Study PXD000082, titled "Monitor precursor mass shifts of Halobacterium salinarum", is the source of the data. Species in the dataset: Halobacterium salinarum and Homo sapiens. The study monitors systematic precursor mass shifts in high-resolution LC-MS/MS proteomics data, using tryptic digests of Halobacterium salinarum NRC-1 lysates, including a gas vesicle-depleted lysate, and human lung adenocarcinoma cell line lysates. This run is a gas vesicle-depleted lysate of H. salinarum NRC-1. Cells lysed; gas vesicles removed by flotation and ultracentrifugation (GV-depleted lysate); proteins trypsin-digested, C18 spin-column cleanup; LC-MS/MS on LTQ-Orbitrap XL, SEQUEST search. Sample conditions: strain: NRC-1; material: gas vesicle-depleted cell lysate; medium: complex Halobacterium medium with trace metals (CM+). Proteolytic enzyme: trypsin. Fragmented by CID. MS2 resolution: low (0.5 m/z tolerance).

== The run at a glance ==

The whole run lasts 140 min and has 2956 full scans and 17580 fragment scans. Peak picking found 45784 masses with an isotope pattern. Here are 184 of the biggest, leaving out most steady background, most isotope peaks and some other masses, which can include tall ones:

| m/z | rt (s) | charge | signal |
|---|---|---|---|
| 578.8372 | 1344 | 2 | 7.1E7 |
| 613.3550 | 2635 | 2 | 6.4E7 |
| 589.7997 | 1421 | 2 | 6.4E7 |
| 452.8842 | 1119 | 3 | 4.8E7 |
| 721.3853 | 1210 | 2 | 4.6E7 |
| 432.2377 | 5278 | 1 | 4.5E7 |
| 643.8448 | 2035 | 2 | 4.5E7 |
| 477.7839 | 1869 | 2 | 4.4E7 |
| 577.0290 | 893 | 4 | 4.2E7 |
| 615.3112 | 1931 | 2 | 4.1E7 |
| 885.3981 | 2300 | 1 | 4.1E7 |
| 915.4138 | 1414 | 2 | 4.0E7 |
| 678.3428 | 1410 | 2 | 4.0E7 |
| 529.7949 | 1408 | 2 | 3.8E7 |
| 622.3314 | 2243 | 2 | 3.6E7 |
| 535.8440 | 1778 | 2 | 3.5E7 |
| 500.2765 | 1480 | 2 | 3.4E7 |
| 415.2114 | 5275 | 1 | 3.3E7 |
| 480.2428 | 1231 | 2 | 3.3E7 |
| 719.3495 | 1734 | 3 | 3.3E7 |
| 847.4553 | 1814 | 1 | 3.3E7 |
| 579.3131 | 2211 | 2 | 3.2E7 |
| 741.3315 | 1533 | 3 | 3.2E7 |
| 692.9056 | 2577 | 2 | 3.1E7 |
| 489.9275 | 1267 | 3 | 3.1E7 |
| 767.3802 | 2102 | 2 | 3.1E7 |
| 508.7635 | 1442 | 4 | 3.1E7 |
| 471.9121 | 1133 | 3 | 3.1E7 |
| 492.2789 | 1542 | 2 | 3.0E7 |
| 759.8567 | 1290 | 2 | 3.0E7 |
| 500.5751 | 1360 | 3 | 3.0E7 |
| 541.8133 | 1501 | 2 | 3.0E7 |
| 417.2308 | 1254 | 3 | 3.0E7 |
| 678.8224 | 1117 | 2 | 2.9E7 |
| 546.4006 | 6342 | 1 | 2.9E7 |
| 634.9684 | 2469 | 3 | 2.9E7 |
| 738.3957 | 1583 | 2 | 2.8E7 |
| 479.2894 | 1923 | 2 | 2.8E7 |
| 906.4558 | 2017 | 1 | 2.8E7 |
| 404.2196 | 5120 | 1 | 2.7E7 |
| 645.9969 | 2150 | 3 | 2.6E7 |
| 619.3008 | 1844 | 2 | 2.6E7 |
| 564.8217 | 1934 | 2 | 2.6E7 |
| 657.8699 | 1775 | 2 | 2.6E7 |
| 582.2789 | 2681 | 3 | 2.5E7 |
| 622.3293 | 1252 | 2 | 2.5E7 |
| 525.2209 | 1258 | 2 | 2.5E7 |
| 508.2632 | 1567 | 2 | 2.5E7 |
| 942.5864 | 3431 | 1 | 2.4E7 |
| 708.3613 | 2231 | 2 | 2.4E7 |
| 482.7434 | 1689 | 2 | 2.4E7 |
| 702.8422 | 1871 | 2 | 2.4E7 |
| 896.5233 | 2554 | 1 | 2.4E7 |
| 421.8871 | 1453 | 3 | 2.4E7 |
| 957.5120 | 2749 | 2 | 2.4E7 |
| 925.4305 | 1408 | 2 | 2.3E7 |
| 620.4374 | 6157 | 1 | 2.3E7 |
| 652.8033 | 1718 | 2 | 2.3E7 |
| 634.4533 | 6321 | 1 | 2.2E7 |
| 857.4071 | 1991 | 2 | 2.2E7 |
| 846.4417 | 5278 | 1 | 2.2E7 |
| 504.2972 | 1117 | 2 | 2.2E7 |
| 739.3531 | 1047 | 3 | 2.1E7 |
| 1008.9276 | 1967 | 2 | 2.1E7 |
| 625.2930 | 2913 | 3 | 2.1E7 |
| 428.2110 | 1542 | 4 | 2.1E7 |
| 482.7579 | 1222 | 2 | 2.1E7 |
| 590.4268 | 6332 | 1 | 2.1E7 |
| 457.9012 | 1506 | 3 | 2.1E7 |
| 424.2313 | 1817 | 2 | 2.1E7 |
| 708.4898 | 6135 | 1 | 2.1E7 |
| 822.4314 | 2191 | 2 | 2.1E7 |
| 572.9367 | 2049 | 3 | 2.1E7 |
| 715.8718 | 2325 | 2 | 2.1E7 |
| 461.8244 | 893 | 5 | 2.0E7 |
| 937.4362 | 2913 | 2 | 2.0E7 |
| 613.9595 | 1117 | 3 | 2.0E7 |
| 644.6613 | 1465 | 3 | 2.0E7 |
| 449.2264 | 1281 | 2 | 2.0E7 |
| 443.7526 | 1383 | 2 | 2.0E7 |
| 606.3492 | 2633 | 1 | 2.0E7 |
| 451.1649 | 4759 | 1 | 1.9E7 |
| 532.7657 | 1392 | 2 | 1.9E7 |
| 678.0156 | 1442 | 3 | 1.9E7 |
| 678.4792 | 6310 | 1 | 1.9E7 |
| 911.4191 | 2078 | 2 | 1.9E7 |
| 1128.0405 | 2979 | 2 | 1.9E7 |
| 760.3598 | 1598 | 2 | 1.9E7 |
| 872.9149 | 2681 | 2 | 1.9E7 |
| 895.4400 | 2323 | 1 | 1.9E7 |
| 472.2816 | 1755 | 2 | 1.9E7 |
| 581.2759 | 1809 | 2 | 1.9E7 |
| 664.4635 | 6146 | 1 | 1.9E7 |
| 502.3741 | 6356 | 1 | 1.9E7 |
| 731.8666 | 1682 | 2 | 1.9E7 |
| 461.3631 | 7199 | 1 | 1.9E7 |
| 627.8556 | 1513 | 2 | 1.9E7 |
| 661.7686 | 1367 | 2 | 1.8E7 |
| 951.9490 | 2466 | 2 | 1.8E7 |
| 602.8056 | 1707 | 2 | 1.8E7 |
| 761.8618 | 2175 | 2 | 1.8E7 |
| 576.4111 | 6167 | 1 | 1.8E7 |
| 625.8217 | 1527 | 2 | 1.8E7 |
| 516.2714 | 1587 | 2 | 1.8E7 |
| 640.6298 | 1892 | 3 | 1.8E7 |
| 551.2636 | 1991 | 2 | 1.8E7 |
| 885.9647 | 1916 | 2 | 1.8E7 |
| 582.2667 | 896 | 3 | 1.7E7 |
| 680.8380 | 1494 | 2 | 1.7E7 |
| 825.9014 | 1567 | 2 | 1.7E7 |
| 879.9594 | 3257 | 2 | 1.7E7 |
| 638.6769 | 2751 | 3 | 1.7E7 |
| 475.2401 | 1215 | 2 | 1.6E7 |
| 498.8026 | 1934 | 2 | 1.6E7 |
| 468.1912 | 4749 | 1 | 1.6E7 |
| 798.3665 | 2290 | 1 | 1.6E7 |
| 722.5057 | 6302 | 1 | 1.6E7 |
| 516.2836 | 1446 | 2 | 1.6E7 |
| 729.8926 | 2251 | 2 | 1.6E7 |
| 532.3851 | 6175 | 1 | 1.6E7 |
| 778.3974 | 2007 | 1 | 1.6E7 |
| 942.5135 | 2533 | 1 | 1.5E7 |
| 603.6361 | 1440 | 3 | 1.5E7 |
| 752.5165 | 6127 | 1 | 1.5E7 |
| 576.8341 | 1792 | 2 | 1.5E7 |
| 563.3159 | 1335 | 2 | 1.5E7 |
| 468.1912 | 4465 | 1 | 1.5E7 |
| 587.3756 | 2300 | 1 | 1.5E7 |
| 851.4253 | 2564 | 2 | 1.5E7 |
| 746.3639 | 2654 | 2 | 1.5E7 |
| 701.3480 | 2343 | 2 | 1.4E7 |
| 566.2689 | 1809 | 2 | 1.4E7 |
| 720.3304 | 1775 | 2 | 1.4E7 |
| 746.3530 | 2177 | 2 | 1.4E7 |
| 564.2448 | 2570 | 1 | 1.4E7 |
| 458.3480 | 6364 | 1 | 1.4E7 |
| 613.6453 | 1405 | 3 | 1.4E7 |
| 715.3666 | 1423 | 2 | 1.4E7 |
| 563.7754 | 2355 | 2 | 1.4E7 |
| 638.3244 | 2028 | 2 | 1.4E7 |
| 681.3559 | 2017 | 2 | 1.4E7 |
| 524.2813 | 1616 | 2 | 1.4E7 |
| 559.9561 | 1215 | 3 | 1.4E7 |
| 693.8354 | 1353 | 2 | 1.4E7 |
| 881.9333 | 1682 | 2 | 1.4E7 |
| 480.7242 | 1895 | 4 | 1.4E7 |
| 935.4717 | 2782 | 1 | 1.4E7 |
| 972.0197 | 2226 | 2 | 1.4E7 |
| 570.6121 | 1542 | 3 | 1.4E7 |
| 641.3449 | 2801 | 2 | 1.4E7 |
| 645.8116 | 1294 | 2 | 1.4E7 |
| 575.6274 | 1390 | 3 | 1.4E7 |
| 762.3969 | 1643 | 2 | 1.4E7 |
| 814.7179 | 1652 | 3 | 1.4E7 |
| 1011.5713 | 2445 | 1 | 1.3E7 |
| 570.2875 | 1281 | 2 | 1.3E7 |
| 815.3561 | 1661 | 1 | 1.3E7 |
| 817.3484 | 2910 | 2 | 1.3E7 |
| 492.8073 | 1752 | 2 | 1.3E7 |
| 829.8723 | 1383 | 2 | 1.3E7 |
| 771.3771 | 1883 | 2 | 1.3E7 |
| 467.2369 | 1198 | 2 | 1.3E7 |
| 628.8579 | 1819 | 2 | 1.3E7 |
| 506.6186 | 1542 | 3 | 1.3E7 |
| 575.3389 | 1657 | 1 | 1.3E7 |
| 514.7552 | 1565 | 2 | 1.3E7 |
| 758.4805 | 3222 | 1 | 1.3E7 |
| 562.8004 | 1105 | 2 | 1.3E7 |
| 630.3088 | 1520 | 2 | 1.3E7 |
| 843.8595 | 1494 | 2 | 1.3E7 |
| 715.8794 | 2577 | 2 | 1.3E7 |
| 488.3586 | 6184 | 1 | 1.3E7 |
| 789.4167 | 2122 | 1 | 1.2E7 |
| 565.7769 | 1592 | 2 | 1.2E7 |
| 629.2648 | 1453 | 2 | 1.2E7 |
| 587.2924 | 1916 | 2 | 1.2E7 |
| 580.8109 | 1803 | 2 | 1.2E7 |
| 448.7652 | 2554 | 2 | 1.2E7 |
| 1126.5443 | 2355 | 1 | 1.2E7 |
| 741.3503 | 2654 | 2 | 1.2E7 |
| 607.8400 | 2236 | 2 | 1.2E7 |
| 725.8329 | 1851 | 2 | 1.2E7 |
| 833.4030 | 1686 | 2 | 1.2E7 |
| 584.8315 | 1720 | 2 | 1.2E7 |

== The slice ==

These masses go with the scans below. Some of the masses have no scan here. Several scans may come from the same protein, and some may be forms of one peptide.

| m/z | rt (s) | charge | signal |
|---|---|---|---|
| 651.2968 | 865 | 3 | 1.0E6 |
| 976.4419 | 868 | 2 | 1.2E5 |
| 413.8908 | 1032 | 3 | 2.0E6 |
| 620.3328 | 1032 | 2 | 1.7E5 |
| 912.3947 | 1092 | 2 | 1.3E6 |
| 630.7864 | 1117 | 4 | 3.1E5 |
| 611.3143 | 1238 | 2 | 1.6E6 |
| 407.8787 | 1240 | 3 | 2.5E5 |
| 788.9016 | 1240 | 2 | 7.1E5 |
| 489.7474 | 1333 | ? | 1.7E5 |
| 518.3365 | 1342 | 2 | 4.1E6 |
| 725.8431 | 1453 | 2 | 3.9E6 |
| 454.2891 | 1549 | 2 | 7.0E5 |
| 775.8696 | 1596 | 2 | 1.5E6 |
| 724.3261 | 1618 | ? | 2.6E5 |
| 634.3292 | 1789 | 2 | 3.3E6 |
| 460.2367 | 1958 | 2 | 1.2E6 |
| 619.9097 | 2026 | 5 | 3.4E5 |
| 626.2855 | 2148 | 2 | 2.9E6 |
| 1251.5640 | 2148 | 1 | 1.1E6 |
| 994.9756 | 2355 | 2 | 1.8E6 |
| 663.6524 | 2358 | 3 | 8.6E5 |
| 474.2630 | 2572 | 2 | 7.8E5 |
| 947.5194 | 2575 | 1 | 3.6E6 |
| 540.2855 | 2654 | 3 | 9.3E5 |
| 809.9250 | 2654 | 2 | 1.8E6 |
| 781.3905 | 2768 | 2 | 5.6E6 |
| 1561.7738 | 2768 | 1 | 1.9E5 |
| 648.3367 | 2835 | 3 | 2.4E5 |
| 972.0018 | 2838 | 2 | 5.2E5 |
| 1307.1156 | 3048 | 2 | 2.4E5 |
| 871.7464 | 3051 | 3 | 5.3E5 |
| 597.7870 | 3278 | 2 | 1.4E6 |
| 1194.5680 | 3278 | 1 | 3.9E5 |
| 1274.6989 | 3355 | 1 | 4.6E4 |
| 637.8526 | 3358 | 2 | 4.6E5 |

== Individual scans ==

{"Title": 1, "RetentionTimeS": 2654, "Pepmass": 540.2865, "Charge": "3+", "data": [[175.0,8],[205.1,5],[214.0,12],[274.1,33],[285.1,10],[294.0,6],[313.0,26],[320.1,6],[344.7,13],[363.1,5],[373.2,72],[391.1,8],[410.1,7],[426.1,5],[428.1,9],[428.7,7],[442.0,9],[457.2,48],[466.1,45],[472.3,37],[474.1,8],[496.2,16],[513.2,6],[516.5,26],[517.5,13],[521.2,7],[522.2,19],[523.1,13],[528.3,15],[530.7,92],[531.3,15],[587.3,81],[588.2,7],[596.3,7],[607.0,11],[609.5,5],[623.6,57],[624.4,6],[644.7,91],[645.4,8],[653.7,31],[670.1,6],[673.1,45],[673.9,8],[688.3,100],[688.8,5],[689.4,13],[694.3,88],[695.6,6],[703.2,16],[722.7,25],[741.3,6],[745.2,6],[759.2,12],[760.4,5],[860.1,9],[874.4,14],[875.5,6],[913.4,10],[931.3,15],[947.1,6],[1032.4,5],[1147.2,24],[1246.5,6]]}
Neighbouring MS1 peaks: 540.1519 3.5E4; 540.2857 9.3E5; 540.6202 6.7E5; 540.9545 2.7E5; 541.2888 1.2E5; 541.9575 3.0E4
Fragment annotation:
175.0	y(1)
214.0	b(3)
274.1	y(2)
294.0	y(5)^2
313.0	b(4)
344.7	y(6)^2 or b(7)^2
373.2	y(3)
410.1	b(5)-18
428.1	b(5)
428.7	y(8)-18^2
457.2	b(10)-18^2 or y(9)-18^2
466.1	y(9)^2 or b(10)^2
472.3	y(4)
513.2	a(6)
516.5	b(11)^2
531.3	y(10)-17^2 or y(10)-18^2
587.3	y(5)
588.2	y(5) 13C
596.3	y(11)^2
623.6	b(13)^2
653.7	y(12)^2
673.1	b(14)^2
688.3	y(6) or b(7)
703.2	y(13)^2
722.7	b(15)^2
741.3	y(7)-18
745.2	b(8)
759.2	y(7)
760.4	y(7) 13C
860.1	b(9)
874.4	y(8)
875.5	y(8) 13C
913.4	b(10)-18 or y(9)-18
931.3	b(10) or y(9)
1032.4	b(11)
1147.2	b(12)
1246.5	b(13)
Top hit: GGVVDLFGDATDVVVR (99%)

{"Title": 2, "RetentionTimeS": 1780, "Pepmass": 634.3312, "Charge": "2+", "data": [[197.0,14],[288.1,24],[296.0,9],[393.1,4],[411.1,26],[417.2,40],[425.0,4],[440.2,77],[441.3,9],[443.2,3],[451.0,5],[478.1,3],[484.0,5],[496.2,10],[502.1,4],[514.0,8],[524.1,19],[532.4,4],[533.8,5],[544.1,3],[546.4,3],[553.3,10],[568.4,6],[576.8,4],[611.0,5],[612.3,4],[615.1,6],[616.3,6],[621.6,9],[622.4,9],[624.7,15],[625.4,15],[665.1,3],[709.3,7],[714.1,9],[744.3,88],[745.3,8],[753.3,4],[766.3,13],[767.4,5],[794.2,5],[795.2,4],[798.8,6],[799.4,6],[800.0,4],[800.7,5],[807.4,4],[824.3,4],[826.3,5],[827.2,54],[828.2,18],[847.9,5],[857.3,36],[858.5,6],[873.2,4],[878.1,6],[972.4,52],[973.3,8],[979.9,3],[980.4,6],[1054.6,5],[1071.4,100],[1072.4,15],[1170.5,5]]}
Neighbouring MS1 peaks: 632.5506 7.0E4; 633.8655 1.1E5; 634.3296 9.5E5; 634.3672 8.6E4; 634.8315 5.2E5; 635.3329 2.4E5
Fragment annotation:
197.0	b(2)
288.1	y(2)
296.0	b(3)
393.1	b(4)-18
411.1	b(4)
417.2	y(3)
496.2	a(5)
524.1	b(5)
612.3	y(5)-17
744.3	y(6)
745.3	y(6) 13C
857.3	y(7)
858.5	y(7) 13C
972.4	y(8)
973.3	y(8) 13C
980.4	b(9)
1071.4	y(9)
1072.4	y(9) 13C
1170.5	y(10)
Top hit: PVVDIDPDELR (99%)

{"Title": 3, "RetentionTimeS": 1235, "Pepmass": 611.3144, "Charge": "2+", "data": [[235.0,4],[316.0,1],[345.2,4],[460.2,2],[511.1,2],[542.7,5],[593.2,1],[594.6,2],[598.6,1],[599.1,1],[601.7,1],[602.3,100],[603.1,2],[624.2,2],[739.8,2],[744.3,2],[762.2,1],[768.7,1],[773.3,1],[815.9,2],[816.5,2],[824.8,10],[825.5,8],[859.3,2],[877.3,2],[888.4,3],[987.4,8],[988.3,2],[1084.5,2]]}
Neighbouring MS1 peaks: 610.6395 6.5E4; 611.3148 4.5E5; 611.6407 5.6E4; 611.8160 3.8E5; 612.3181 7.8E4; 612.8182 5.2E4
Fragment annotation:
235.0	b(2)
316.0	b(3)-18
345.2	y(3)
460.2	y(4)
542.7	y(10)^2
602.3	precursor-18^2
744.3	b(7)-18
859.3	b(8)-18
877.3	b(8)
888.4	y(8)
987.4	y(9)
988.3	y(9) 13C
1084.5	y(10)
Top hit: HPVDVVDDLGR (99%)

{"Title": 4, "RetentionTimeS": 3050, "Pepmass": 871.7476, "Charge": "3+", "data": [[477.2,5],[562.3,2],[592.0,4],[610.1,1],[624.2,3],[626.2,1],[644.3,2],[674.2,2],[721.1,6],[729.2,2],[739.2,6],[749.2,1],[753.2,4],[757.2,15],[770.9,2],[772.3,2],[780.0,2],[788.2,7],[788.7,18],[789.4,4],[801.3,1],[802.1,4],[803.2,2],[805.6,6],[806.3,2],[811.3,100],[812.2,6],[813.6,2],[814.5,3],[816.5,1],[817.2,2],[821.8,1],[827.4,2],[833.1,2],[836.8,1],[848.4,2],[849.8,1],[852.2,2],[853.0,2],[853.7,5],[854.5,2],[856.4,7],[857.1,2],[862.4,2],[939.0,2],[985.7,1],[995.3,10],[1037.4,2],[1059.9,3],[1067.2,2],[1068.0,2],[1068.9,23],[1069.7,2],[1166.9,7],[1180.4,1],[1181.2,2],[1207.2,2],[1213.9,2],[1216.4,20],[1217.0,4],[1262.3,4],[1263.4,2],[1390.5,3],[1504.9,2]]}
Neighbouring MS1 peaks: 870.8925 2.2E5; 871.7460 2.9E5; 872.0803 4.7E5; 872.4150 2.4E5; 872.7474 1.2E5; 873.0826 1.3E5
Fragment annotation:
477.2	y(4)
624.2	y(5)
721.1	b(6)
788.7	b(15)^2
852.2	y(7)
995.3	b(20)^2
1059.9	b(21)-18^2
1068.9	b(21)^2
1166.9	b(23)^2
1216.4	b(24)^2
Top hit: FEEVDTPELSTAGAEGGADLFPVVY (90%)

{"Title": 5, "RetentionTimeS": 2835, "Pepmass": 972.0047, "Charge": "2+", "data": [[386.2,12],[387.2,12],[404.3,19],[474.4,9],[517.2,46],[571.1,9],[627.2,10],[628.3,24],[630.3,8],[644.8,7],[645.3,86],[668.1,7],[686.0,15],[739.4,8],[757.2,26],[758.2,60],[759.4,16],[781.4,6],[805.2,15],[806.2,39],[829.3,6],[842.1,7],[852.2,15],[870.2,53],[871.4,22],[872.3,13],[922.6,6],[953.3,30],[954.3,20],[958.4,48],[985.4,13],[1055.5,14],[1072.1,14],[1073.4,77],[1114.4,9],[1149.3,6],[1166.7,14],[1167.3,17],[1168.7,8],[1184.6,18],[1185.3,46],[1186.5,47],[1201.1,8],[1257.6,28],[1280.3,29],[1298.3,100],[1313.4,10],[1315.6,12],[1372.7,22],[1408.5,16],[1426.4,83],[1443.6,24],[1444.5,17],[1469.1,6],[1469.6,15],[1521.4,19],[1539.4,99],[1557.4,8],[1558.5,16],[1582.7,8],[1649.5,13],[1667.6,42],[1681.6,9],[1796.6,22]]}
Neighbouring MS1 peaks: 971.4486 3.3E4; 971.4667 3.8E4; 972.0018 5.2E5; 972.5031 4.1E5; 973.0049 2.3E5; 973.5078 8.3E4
Fragment annotation:
404.3	y(3)
517.2	y(4)
571.1	b(6)
627.2	y(5)-18
628.3	y(5)-17
645.3	y(5)
668.1	b(7)-18
686.0	b(7)
739.4	b(8)-18
757.2	b(8)
758.2	y(6)
759.4	y(6) 13C
842.1	a(9)
852.2	b(9)-18
870.2	b(9)
958.4	y(8)
985.4	b(10)
1072.1	b(11)
1073.4	y(9)
1167.3	b(12)-18
1185.3	b(12)
1186.5	y(10)
1257.6	y(11)
1298.3	b(13)
1372.7	y(12)
1408.5	b(14)-18
1426.4	b(14)
1443.6	y(13)
1444.5	y(13) 13C
1539.4	b(15)
1558.5	y(14)
1667.6	b(16)
1796.6	b(17)
Top hit: GVDLDADALDSLIQLQEK (99%)

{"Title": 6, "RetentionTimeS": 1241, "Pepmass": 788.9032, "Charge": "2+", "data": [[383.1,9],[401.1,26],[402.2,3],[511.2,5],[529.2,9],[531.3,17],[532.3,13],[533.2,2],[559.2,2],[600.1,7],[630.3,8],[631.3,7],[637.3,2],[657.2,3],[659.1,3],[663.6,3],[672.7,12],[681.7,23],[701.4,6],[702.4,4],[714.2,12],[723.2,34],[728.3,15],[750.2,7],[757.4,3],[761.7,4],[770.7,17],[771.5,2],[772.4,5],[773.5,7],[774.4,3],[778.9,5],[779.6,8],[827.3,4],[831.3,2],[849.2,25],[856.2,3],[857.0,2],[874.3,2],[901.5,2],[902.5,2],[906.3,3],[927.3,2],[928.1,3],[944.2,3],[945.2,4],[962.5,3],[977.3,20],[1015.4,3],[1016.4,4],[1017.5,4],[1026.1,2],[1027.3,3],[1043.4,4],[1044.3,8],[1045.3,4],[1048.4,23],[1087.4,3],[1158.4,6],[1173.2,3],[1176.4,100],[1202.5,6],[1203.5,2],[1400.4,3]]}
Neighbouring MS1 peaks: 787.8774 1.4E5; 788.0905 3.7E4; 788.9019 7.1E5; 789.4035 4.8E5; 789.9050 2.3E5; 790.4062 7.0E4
Fragment annotation:
383.1	y(4)-18
401.1	y(4)
402.2	y(4) 13C
511.2	y(5)-18
529.2	y(5)
600.1	y(6)
672.7	b(14)^2 or y(14)-18^2
681.7	y(14)^2
714.2	b(15)-18^2
723.2	b(15)^2 or y(15)-18^2
728.3	y(8)
750.2	b(7)
827.3	y(9)
831.3	b(8)-18
849.2	b(8)
906.3	b(9)
977.3	b(10)
1048.4	b(11)
1158.4	b(12)-18
1176.4	b(12)
Top hit: LTPDHDAVGAAQPATI (99%)

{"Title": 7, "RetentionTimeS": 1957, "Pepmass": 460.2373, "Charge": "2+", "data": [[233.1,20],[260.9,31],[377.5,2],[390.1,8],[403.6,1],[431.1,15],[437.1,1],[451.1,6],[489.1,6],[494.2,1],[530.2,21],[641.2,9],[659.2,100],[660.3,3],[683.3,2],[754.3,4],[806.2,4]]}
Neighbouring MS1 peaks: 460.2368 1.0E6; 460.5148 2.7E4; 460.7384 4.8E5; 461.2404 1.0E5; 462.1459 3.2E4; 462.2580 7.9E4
Fragment annotation:
233.1	a(2)
260.9	b(2)
390.1	b(3)
431.1	y(4)
451.1	precursor-18^2
489.1	b(4)
530.2	y(5)
641.2	y(6)-18
659.2	y(6)
660.3	y(6) 13C
683.3	b(6)
754.3	b(7)
806.2	y(7)
Top hit: LFEVGHAF (99%)

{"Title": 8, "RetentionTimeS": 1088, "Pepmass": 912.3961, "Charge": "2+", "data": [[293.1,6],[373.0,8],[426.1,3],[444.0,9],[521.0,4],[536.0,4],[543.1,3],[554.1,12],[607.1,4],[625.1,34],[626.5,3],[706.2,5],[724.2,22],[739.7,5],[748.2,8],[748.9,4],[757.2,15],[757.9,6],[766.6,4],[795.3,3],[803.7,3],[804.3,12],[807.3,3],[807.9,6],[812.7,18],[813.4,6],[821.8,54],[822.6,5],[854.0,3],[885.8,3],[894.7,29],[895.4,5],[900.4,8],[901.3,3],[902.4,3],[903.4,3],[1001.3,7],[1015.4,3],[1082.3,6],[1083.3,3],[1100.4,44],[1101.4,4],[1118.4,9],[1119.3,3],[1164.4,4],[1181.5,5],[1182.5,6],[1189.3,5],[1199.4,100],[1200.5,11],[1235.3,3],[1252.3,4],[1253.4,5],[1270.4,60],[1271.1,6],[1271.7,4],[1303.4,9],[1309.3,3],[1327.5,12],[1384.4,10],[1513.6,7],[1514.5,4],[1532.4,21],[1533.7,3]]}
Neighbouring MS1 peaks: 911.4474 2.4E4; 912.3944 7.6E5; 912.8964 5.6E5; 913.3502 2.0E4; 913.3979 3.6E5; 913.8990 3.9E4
Fragment annotation:
293.1	y(2)-18
521.0	b(5)
536.0	y(5)-18
554.1	y(5)
625.1	y(6)
724.2	y(7)
748.2	b(16)-18^2
757.2	b(16)^2
812.7	b(17)-18^2
821.8	b(17)^2 or y(17)-18^2
900.4	b(9)
901.3	b(9) 13C
903.4	precursor-18^2
1001.3	b(10)
1082.3	b(11)-18
1100.4	b(11)
1101.4	b(11) 13C
1118.4	y(11)
1119.3	y(11) 13C
1181.5	b(12)-18
1182.5	b(12)-17
1199.4	b(12)
1200.5	b(12) 13C
1253.4	b(13)-17
1270.4	b(13)
1303.4	y(13)
1327.5	b(14)
1384.4	b(15)
1513.6	b(16)
1532.4	y(16)
Top hit: YQGGDNAGHTVVAGGEEY (99%)

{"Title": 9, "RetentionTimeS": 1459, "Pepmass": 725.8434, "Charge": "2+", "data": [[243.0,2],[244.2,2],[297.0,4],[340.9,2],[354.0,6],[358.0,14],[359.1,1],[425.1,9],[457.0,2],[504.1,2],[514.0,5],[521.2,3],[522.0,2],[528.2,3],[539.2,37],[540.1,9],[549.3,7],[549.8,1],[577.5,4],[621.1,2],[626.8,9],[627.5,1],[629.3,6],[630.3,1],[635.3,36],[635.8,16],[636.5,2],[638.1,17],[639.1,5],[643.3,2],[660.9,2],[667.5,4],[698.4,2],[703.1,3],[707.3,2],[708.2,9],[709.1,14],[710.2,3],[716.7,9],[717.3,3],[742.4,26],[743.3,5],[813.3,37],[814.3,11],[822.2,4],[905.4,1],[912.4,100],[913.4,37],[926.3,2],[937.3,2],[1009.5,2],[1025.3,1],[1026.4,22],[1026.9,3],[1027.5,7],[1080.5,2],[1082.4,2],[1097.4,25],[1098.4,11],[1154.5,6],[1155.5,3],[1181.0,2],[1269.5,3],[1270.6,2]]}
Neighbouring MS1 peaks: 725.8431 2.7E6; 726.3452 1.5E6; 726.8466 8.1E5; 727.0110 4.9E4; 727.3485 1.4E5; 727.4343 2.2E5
Fragment annotation:
297.0	y(2)
354.0	y(3)
425.1	y(4)
521.2	y(5)-18
539.2	y(5)
540.1	y(5) 13C
549.3	b(10)^2
629.3	b(5)
630.3	b(5) 13C
635.3	b(12)^2
638.1	y(6)
639.1	y(6) 13C
709.1	y(7)
710.2	y(7) 13C
716.7	precursor-18^2
742.4	b(6)
743.3	b(6) 13C
813.3	b(7)
814.3	b(7) 13C
822.2	y(8)
912.4	b(8)
913.4	b(8) 13C
1026.4	b(9)
1080.5	b(10)-17
1097.4	b(10)
1098.4	b(10) 13C
1154.5	b(11)
1155.5	b(11) 13C
1269.5	b(12)
1270.6	b(12) 13C
Top hit: IRDEDLAVNAGDY (99%)

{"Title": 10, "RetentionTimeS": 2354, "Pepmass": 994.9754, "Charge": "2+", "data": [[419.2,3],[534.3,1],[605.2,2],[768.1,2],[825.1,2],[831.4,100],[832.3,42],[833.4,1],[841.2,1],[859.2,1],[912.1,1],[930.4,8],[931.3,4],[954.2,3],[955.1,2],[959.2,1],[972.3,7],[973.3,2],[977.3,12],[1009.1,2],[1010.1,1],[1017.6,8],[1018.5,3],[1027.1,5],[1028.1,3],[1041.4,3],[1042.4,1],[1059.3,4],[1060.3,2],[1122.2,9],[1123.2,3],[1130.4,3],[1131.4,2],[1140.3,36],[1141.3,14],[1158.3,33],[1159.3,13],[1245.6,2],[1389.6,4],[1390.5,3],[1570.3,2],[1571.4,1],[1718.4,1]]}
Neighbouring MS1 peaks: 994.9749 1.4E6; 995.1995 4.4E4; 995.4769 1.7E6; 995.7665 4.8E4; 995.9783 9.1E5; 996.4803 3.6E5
Fragment annotation:
419.2	y(3)
605.2	y(5)
831.4	y(7)
832.3	y(7) 13C
841.2	b(8)-18
930.4	y(8)
931.3	y(8) 13C
954.2	b(9)-18
955.1	b(9)-18 13C
972.3	b(9)
973.3	b(9) 13C
1017.6	y(9)
1018.5	y(9) 13C
1041.4	b(10)-18
1042.4	b(10)-18 13C
1059.3	b(10)
1060.3	b(10) 13C
1140.3	b(11)-18
1141.3	b(11)-18 13C
1158.3	b(11)
1159.3	b(11) 13C
1389.6	y(13)
1390.5	y(13) 13C
Top hit: ELDELGSDLSVPEADFPR (99%)

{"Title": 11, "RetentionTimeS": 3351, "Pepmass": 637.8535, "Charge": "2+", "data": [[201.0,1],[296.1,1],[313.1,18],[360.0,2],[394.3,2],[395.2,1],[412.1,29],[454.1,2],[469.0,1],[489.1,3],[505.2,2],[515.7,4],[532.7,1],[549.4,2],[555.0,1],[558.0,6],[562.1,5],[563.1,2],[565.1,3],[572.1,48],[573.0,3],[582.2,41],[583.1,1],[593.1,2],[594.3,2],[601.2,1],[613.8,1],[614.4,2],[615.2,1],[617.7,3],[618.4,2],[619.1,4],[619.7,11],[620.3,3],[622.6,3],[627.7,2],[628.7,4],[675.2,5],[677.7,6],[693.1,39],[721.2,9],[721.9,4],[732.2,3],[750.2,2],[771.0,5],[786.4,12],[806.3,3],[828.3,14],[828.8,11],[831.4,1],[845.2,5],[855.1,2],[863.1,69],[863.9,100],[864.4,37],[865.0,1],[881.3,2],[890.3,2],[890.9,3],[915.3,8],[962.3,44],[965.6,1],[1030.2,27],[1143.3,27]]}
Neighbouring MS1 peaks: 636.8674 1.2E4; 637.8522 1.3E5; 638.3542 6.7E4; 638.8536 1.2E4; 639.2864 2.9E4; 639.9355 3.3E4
Fragment annotation:
313.1	b(3)
360.0	y(3)
412.1	b(4)
489.1	y(4)
565.1	b(6)-17
582.2	b(6)
583.1	b(6) 13C
619.1	y(5)-17
628.7	precursor-18^2
675.2	y(6)-18
693.1	y(6)
786.4	b(8)
806.3	y(7)
845.2	y(8)-18
863.1	y(8)
915.3	b(9)
962.3	y(9)
1030.2	b(10)
1143.3	b(11)
Top hit: QALVGLGFEDLL (99%)

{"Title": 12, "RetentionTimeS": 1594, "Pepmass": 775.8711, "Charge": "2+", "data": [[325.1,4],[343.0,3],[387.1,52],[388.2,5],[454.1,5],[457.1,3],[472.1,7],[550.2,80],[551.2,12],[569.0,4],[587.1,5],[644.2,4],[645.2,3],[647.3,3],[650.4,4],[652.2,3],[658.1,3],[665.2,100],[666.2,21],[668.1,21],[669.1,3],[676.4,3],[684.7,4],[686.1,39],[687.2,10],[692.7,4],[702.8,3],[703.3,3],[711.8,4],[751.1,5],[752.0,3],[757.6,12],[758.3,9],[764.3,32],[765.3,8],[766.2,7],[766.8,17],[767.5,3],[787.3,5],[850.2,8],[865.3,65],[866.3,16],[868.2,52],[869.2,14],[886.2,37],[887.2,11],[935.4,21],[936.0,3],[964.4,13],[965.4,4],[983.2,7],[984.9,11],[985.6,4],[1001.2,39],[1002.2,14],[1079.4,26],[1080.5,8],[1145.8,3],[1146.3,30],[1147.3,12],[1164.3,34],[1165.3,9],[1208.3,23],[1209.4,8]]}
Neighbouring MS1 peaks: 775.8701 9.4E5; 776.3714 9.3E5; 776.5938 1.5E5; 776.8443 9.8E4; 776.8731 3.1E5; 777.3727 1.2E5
Fragment annotation:
325.1	b(4)-18
387.1	y(3)
388.2	y(3) 13C
454.1	b(5)-18
472.1	b(5)
550.2	y(4)
551.2	y(4) 13C
587.1	b(6)
647.3	y(5)-18
665.2	y(5)
666.2	y(5) 13C
686.1	b(7)
687.2	b(7) 13C
711.8	y(12)^2
764.3	y(6)
765.3	y(6) 13C
766.8	precursor-18^2
787.3	b(8)
865.3	y(7)
866.3	y(7) 13C
964.4	y(8)
965.4	y(8) 13C
1079.4	y(9)
1080.5	y(9) 13C
1208.3	y(10)
1209.4	y(10) 13C
Top hit: GATIEDVTVDYPDR (99%)

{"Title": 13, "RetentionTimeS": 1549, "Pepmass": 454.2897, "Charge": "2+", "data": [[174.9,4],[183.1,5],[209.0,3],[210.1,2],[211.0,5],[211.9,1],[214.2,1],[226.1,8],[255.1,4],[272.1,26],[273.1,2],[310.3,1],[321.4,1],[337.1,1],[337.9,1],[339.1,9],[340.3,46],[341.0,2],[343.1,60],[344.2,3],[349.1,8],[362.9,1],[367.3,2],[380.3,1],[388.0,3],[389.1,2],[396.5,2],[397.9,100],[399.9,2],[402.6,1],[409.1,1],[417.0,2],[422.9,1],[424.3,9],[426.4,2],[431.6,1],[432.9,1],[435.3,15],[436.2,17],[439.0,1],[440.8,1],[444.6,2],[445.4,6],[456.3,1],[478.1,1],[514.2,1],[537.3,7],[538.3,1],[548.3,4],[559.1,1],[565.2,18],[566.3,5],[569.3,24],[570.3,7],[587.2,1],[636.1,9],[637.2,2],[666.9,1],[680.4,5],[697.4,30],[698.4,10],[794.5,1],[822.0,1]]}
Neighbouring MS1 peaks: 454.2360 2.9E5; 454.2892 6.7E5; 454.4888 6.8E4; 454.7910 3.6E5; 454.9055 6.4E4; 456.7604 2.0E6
Fragment annotation:
174.9	y(1)
183.1	a(2)
211.0	b(2)
255.1	y(2)-17
272.1	y(2)
339.1	b(3)
343.1	y(3)
349.1	y(6)^2
397.9	y(7)^2
424.3	a(4)
435.3	b(4)-17
445.4	precursor-18^2
537.3	a(5)
548.3	b(5)-17
565.2	b(5)
566.3	b(5) 13C
569.3	y(5)
570.3	y(5) 13C
680.4	y(6)-17
697.4	y(6)
698.4	y(6) 13C
Top hit: LPQLIAPR (99%)

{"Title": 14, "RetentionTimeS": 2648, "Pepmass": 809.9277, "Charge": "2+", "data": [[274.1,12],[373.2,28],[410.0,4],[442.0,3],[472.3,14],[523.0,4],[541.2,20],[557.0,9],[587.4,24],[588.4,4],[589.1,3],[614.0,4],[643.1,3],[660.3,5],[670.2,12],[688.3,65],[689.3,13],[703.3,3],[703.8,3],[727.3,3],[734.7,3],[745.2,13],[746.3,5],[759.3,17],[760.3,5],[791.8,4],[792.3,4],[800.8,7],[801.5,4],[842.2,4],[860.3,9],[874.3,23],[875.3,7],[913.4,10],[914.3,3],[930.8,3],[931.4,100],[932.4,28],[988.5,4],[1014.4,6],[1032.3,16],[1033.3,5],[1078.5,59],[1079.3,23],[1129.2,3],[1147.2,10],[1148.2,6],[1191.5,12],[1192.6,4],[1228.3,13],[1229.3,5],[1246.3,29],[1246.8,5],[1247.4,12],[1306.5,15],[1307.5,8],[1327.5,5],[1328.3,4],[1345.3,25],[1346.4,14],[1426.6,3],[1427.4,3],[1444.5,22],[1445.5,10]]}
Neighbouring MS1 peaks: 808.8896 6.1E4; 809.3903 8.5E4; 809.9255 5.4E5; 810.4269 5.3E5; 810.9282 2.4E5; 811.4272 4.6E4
The same neutral mass as scan 1, at another charge and at about the same time. Shared peaks include that scan's b(9), b(11), y(2), y(3), y(4), y(7), y(8) and y(13)^2.
Fragment annotation:
274.1	y(2)
373.2	y(3)
410.0	b(5)-18
472.3	y(4)
523.0	b(6)-18
541.2	b(6)
587.4	y(5) or y(11)-18^2
660.3	a(7)
670.2	b(7)-18
688.3	y(6) or b(7)
703.3	y(13)^2
727.3	b(8)-18
745.2	b(8)
746.3	b(8) 13C
759.3	y(7)
760.3	y(7) 13C
842.2	b(9)-18
860.3	b(9)
874.3	y(8)
875.3	y(8) 13C
913.4	b(10)-18 or y(9)-18
931.4	y(9)
932.4	y(9) 13C
1014.4	b(11)-18
1032.3	b(11)
1033.3	b(11) 13C
1078.5	y(10)
1079.3	y(10) 13C
1191.5	y(11)
1192.6	y(11) 13C
1306.5	y(12)
1307.5	y(12) 13C
1327.5	b(14)-18
1328.3	b(14)-18 13C
1426.6	b(15)-18
1427.4	b(15)-18 13C
1444.5	b(15)
1445.5	b(15) 13C
Top hit: GGVVDLFGDATDVVVR (99%)

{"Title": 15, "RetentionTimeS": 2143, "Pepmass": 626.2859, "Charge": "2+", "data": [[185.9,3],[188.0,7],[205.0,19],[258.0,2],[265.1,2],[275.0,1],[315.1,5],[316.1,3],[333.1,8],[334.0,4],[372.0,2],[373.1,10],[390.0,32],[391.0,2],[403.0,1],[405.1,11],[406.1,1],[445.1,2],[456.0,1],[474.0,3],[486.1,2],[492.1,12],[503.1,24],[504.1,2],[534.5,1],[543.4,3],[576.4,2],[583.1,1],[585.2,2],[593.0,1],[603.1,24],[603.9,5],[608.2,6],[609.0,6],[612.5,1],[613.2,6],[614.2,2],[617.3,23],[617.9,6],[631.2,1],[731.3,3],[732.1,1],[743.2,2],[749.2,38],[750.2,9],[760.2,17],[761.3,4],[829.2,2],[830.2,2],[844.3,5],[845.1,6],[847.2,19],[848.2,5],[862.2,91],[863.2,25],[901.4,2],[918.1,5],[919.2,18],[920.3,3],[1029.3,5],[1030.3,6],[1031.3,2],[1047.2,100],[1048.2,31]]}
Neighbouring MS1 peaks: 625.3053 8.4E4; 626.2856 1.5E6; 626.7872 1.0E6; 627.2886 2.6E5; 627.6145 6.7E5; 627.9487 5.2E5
Fragment annotation:
205.0	y(1) or b(2)
333.1	y(2)
334.0	b(3)
372.0	y(3)-18
373.1	y(3)-17
390.0	y(3)
391.0	y(3) 13C
405.1	b(4)
406.1	b(4) 13C
474.0	b(5)-18
486.1	y(4)-17
492.1	b(5)
503.1	y(4)
504.1	y(4) 13C
603.1	b(6)-18
603.9	b(6)-18 13C
613.2	y(5)-18
617.3	precursor-18^2
731.3	b(7)-18
749.2	b(7)
750.2	b(7) 13C
760.2	y(6)
761.3	y(6) 13C
830.2	y(7)-17
844.3	b(8)-18
845.1	b(8)-17
847.2	y(7)
848.2	y(7) 13C
862.2	b(8)
863.2	b(8) 13C
918.1	y(8)
919.2	b(9)
920.3	b(9) 13C
1047.2	y(9)
1048.2	y(9) 13C
Top hit: FGEASEQLGQW (99%)

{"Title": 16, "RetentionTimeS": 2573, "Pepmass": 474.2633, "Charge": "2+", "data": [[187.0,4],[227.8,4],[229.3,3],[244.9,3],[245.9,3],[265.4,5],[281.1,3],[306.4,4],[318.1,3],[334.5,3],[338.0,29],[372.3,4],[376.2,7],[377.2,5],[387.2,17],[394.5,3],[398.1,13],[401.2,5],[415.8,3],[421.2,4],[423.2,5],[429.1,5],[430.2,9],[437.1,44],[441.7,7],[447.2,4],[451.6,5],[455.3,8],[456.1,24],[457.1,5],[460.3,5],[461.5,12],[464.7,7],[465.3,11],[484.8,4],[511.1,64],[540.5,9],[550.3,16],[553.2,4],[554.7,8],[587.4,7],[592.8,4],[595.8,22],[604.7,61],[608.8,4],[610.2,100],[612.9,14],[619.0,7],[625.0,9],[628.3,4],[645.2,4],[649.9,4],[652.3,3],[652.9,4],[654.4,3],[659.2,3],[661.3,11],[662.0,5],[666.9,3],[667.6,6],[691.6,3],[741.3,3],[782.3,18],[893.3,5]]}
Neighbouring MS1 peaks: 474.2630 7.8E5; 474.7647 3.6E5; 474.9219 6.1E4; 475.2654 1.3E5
Fragment annotation:
281.1	y(2)
338.0	y(3)
398.1	b(4)
437.1	y(4)
465.3	precursor-18^2
511.1	b(5)
550.3	y(5)
610.2	b(6)
645.2	y(6)-18
782.3	b(8)
Top hit: VQGLLVGDF (99%)

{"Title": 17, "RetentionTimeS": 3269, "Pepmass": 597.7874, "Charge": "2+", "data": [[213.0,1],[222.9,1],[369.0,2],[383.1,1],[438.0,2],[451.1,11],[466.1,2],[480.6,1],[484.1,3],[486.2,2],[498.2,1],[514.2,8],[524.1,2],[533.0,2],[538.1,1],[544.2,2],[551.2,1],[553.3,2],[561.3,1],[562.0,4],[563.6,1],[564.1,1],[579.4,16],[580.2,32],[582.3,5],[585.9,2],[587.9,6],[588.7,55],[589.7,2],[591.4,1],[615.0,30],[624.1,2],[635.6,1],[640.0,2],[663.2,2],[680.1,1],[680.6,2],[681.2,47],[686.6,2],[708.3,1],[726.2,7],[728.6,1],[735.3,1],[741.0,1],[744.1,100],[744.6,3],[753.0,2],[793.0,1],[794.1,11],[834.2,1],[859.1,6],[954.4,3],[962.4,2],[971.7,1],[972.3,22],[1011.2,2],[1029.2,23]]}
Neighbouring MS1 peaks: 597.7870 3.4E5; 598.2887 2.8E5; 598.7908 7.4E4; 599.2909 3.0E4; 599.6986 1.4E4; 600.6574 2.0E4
Fragment annotation:
451.1	y(4)
514.2	b(4)
562.0	y(5)-18
580.2	y(5)
588.7	precursor-18^2
615.0	b(5)
681.2	y(6)
726.2	b(6)-18
744.1	b(6)
794.1	y(7)
859.1	b(7)
954.4	b(8)-18
972.3	b(8)
1029.2	b(9)
Top hit: VDWLTEDLGF (99%)

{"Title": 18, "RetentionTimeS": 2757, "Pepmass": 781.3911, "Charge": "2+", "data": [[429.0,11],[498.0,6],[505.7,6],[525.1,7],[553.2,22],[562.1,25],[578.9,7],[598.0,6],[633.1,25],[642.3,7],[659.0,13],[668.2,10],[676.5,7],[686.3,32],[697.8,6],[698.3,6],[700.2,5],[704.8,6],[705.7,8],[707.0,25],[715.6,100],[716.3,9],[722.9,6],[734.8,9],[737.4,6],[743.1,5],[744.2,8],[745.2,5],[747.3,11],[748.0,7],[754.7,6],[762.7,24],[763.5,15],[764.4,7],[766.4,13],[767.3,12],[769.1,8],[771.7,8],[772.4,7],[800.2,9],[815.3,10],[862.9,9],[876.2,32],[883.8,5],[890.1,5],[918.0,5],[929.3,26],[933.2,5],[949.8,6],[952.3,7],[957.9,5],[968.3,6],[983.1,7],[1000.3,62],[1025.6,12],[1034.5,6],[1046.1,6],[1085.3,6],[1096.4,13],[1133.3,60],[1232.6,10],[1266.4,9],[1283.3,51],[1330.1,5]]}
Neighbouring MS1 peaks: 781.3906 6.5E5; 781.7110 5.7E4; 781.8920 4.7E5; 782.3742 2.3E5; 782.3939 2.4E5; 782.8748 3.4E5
Fragment annotation:
429.0	b(4)
498.0	b(5)-18
562.1	y(5)
633.1	y(6)
668.2	b(7)-18
686.3	b(7)
747.3	y(7)
772.4	precursor-18^2
815.3	b(8)
876.2	y(8)
929.3	b(9)
1000.3	b(10)
1133.3	y(11)
1232.6	y(12)
1266.4	b(13)-17
1283.3	b(13)
Top hit: ETVVSGLENAPDAFL (99%)

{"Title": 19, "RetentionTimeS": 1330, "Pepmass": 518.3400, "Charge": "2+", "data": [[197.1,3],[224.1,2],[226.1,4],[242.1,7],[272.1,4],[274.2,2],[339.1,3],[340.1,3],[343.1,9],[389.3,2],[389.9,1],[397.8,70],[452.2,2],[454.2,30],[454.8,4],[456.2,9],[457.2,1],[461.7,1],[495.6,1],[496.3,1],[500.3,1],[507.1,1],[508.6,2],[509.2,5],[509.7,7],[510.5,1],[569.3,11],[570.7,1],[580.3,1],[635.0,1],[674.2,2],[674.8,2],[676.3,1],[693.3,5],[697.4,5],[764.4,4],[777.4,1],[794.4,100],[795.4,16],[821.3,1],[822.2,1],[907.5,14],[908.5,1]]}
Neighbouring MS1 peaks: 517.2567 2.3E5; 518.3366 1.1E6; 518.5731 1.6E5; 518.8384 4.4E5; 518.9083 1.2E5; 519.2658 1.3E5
Compared with scan 13, this peptide measures about 128.10 Da heavier. Recurring here: scan 13's y(2), y(3), y(5), y(6) and y(7)^2. Shifted by that mass: that scan's b(2) to 339.1 (b(3) here), b(5) to 693.3 (b(6) here).
Fragment annotation:
242.1	b(2)
272.1	y(2)
339.1	b(3)
343.1	y(3)
397.8	y(7)^2
454.2	y(8)^2
456.2	y(4)
457.2	y(4) 13C
509.2	precursor-18^2
569.3	y(5)
580.3	b(5)
693.3	b(6)
697.4	y(6)
764.4	b(7)
794.4	y(7)
795.4	y(7) 13C
907.5	y(8)
908.5	y(8) 13C
Top hit: KLPQLIAPR (90%)

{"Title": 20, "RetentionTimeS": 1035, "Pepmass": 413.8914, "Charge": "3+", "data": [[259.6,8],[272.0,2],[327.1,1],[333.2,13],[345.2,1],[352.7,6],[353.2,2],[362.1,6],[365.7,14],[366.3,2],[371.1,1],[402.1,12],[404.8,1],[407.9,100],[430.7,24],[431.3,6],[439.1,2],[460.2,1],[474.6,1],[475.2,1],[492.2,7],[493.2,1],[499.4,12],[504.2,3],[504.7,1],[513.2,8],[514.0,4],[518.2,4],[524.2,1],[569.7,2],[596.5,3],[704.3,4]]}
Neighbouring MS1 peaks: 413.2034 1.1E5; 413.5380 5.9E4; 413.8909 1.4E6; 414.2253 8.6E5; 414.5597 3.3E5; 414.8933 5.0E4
Fragment annotation:
333.2	y(8)^3
352.7	y(6)^2
362.1	b(3)-18
365.7	b(6)-18^2
407.9	precursor-18^3
430.7	y(7)^2
492.2	y(4)
493.2	y(4) 13C
499.4	y(8)^2
518.2	b(4)-18
704.3	y(6)
Top hit: ELHRPDFAVR (99%)

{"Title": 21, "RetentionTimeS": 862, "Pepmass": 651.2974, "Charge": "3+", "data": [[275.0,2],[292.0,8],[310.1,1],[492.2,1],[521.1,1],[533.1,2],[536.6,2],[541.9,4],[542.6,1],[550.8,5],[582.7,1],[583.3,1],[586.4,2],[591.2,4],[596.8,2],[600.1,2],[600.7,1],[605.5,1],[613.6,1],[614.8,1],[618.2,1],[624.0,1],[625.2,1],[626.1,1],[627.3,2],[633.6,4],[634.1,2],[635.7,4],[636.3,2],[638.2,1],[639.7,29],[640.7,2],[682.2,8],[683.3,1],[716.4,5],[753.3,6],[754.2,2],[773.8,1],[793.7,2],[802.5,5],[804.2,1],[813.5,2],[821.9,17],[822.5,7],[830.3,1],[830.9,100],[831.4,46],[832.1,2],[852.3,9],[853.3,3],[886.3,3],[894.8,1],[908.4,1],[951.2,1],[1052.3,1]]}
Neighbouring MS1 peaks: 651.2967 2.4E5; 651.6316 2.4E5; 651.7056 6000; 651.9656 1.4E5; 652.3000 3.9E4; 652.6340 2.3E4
Relative to scan 8, the neutral mass is about 128.09 Da heavier. Moved by the same mass: scan 8's y(5) to 682.2 (y(6) here), y(6) to 753.3 (y(7) here), y(7) to 852.3 (y(8) here).
Fragment annotation:
275.0	b(2)-17
292.0	b(2)
550.8	b(11)^2
600.1	b(12)^2
635.7	b(13)^2
682.2	y(6)
683.3	y(6) 13C
716.4	y(14)^2
753.3	y(7)
754.2	y(7) 13C
802.5	y(16)^2
821.9	b(17)^2 or y(17)-18^2
830.9	y(17)^2
852.3	y(8)
853.3	y(8) 13C
Top hit: YQGGDNAGHTVVAGGEEYK (99%)

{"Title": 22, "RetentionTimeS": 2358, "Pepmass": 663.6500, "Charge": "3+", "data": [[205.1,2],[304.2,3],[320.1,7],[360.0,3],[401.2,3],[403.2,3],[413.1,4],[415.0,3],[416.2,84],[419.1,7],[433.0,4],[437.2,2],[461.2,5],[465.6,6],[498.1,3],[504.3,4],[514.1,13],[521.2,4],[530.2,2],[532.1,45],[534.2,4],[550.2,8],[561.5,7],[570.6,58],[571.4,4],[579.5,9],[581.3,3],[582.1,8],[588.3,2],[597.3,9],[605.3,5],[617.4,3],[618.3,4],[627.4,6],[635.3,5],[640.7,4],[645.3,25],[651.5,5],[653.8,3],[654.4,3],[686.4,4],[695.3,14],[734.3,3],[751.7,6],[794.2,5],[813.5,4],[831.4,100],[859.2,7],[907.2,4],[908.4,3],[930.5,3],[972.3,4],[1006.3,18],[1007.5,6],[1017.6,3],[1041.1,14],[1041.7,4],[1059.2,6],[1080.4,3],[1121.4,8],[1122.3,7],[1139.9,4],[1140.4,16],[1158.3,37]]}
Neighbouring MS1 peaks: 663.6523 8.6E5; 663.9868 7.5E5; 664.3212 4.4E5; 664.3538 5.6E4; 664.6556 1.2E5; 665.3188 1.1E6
The same neutral mass as scan 10, at another charge and at about the same time. Shared peaks include scan 10's b(9), b(10), b(11), y(3) and y(7).
Fragment annotation:
416.2	y(7)^2
419.1	y(3)
530.2	b(10)^2
534.2	y(4)
570.6	b(11)-18^2
579.5	b(11)^2
695.3	y(13)^2
734.3	y(6)
751.7	y(14)^2
831.4	y(7)
972.3	b(9)
1059.2	b(10)
1140.4	b(11)-18
1158.3	b(11)
Top hit: ELDELGSDLSVPEADFPR (99%)

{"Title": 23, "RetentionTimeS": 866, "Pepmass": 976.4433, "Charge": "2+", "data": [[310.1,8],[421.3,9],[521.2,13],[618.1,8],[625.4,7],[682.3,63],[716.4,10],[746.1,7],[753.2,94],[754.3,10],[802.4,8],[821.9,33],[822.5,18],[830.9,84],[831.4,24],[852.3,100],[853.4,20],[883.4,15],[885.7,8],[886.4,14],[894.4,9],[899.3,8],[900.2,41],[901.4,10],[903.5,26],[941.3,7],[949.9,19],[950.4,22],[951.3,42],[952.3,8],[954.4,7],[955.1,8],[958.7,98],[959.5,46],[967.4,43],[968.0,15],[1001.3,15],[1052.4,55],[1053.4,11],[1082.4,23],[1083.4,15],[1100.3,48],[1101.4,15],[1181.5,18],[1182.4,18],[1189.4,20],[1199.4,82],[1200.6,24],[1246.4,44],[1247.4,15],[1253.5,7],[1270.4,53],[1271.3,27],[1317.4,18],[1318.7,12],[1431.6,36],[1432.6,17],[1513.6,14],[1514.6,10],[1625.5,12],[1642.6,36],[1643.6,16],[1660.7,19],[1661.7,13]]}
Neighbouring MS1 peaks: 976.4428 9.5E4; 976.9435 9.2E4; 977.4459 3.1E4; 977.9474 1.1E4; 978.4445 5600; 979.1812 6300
Same neutral mass as scan 21, at another charge and at about the same time. Shared peaks include that scan's y(6), y(7), y(8), y(14)^2, y(16)^2 and y(17)^2.
Fragment annotation:
310.1	y(2)
521.2	b(5)
618.1	b(6)-17
682.3	y(6)
716.4	y(14)^2
746.1	b(8)-17
753.2	y(7)
754.3	y(7) 13C
802.4	y(16)^2
821.9	b(17)^2 or y(17)-18^2
830.9	y(17)^2
852.3	y(8)
853.4	y(8) 13C
885.7	y(18)-18^2
900.2	b(9)
901.4	b(9) 13C
903.5	b(18)^2
951.3	y(9)
952.3	y(9) 13C
967.4	precursor-18^2
1001.3	b(10)
1052.4	y(10)
1053.4	y(10) 13C
1082.4	b(11)-18
1083.4	b(11)-18 13C
1100.3	b(11)
1101.4	b(11) 13C
1181.5	b(12)-18
1182.4	b(12)-17
1189.4	y(11)
1199.4	b(12)
1246.4	y(12)
1247.4	y(12) 13C
1253.5	b(13)-17
1270.4	b(13)
1271.3	b(13) 13C
1317.4	y(13)
1431.6	y(14)
1432.6	y(14) 13C
1513.6	b(16)
1514.6	b(16) 13C
1625.5	b(17)-17
1642.6	b(17)
1660.7	y(17)
1661.7	y(17) 13C
Top hit: YQGGDNAGHTVVAGGEEYK (99%)

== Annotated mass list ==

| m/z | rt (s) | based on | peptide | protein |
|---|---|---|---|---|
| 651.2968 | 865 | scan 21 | YQGGDNAGHTVVAGGEEYK | purA |
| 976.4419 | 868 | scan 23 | YQGGDNAGHTVVAGGEEYK | purA |
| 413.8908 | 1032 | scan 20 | ELHRPDFAVR | pheT |
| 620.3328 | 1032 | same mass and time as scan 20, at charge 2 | ELHRPDFAVR | pheT |
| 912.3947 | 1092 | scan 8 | YQGGDNAGHTVVAGGEEY | purA |
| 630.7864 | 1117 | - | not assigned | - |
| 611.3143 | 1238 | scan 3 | HPVDVVDDLGR | pheT |
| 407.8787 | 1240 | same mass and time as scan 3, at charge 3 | HPVDVVDDLGR | pheT |
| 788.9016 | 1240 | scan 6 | LTPDHDAVGAAQPATI | pheT |
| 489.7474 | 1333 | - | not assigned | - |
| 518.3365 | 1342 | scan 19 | KLPQLIAPR | yfmJ |
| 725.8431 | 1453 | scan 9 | IRDEDLAVNAGDY | purA |
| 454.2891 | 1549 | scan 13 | LPQLIAPR | yfmJ |
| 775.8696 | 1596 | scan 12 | GATIEDVTVDYPDR | pheT |
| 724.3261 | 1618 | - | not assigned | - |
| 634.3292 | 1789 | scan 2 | PVVDIDPDELR | pheT |
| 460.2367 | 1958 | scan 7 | LFEVGHAF | aspS |
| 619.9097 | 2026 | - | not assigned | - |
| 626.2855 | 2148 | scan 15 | FGEASEQLGQW | yfmJ |
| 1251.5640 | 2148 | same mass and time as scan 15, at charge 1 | FGEASEQLGQW | yfmJ |
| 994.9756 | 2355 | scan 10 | ELDELGSDLSVPEADFPR | aspS |
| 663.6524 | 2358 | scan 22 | ELDELGSDLSVPEADFPR | aspS |
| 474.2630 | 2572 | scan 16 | VQGLLVGDF | yfmJ |
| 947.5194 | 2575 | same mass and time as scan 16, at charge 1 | VQGLLVGDF | yfmJ |
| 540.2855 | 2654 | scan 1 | GGVVDLFGDATDVVVR | purA |
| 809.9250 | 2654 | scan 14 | GGVVDLFGDATDVVVR | purA |
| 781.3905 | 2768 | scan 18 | ETVVSGLENAPDAFL | yfmJ |
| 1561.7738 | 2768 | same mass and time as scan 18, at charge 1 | ETVVSGLENAPDAFL | yfmJ |
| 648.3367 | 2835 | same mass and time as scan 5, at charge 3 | GVDLDADALDSLIQLQEK | pheT |
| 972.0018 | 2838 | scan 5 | GVDLDADALDSLIQLQEK | pheT |
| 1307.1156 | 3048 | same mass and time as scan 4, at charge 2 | FEEVDTPELSTAGAEGGADLFPVVY | aspS |
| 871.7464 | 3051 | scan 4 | FEEVDTPELSTAGAEGGADLFPVVY | aspS |
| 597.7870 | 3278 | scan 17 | VDWLTEDLGF | yfmJ |
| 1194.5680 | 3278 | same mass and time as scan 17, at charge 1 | VDWLTEDLGF | yfmJ |
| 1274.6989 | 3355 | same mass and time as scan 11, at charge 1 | QALVGLGFEDLL | pheT |
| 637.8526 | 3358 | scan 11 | QALVGLGFEDLL | pheT |

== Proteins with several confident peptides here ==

- Scans 1, 8, 9, 14, 21 and 23: 4 peptides of Adenylosuccinate synthetase (purA, Q9HQM6). These scans cover residues 16-50 and 201-213 of its 440 residues.
- Scans 2, 3, 5, 6, 11, 12 and 20: 7 peptides of Phenylalanine--tRNA ligase beta subunit (pheT, Q9HMK3). These scans cover residues 2-12, 107-124, 264-287, 340-350, 382-393 and 409-424 of its 567 residues.
- Scans 4, 7, 10 and 22: 3 peptides of Aspartate--tRNA(Asp/Asn) ligase (aspS, O07683). These scans cover residues 155-179, 205-212 and 264-281 of its 436 residues.
- Scans 13, 15, 16, 17, 18 and 19: 6 peptides of Quinone oxidoreductase (yfmJ, Q9HR85). These scans cover residues 228-237, 306-314, 317-325, 329-339 and 349-363 of its 380 residues.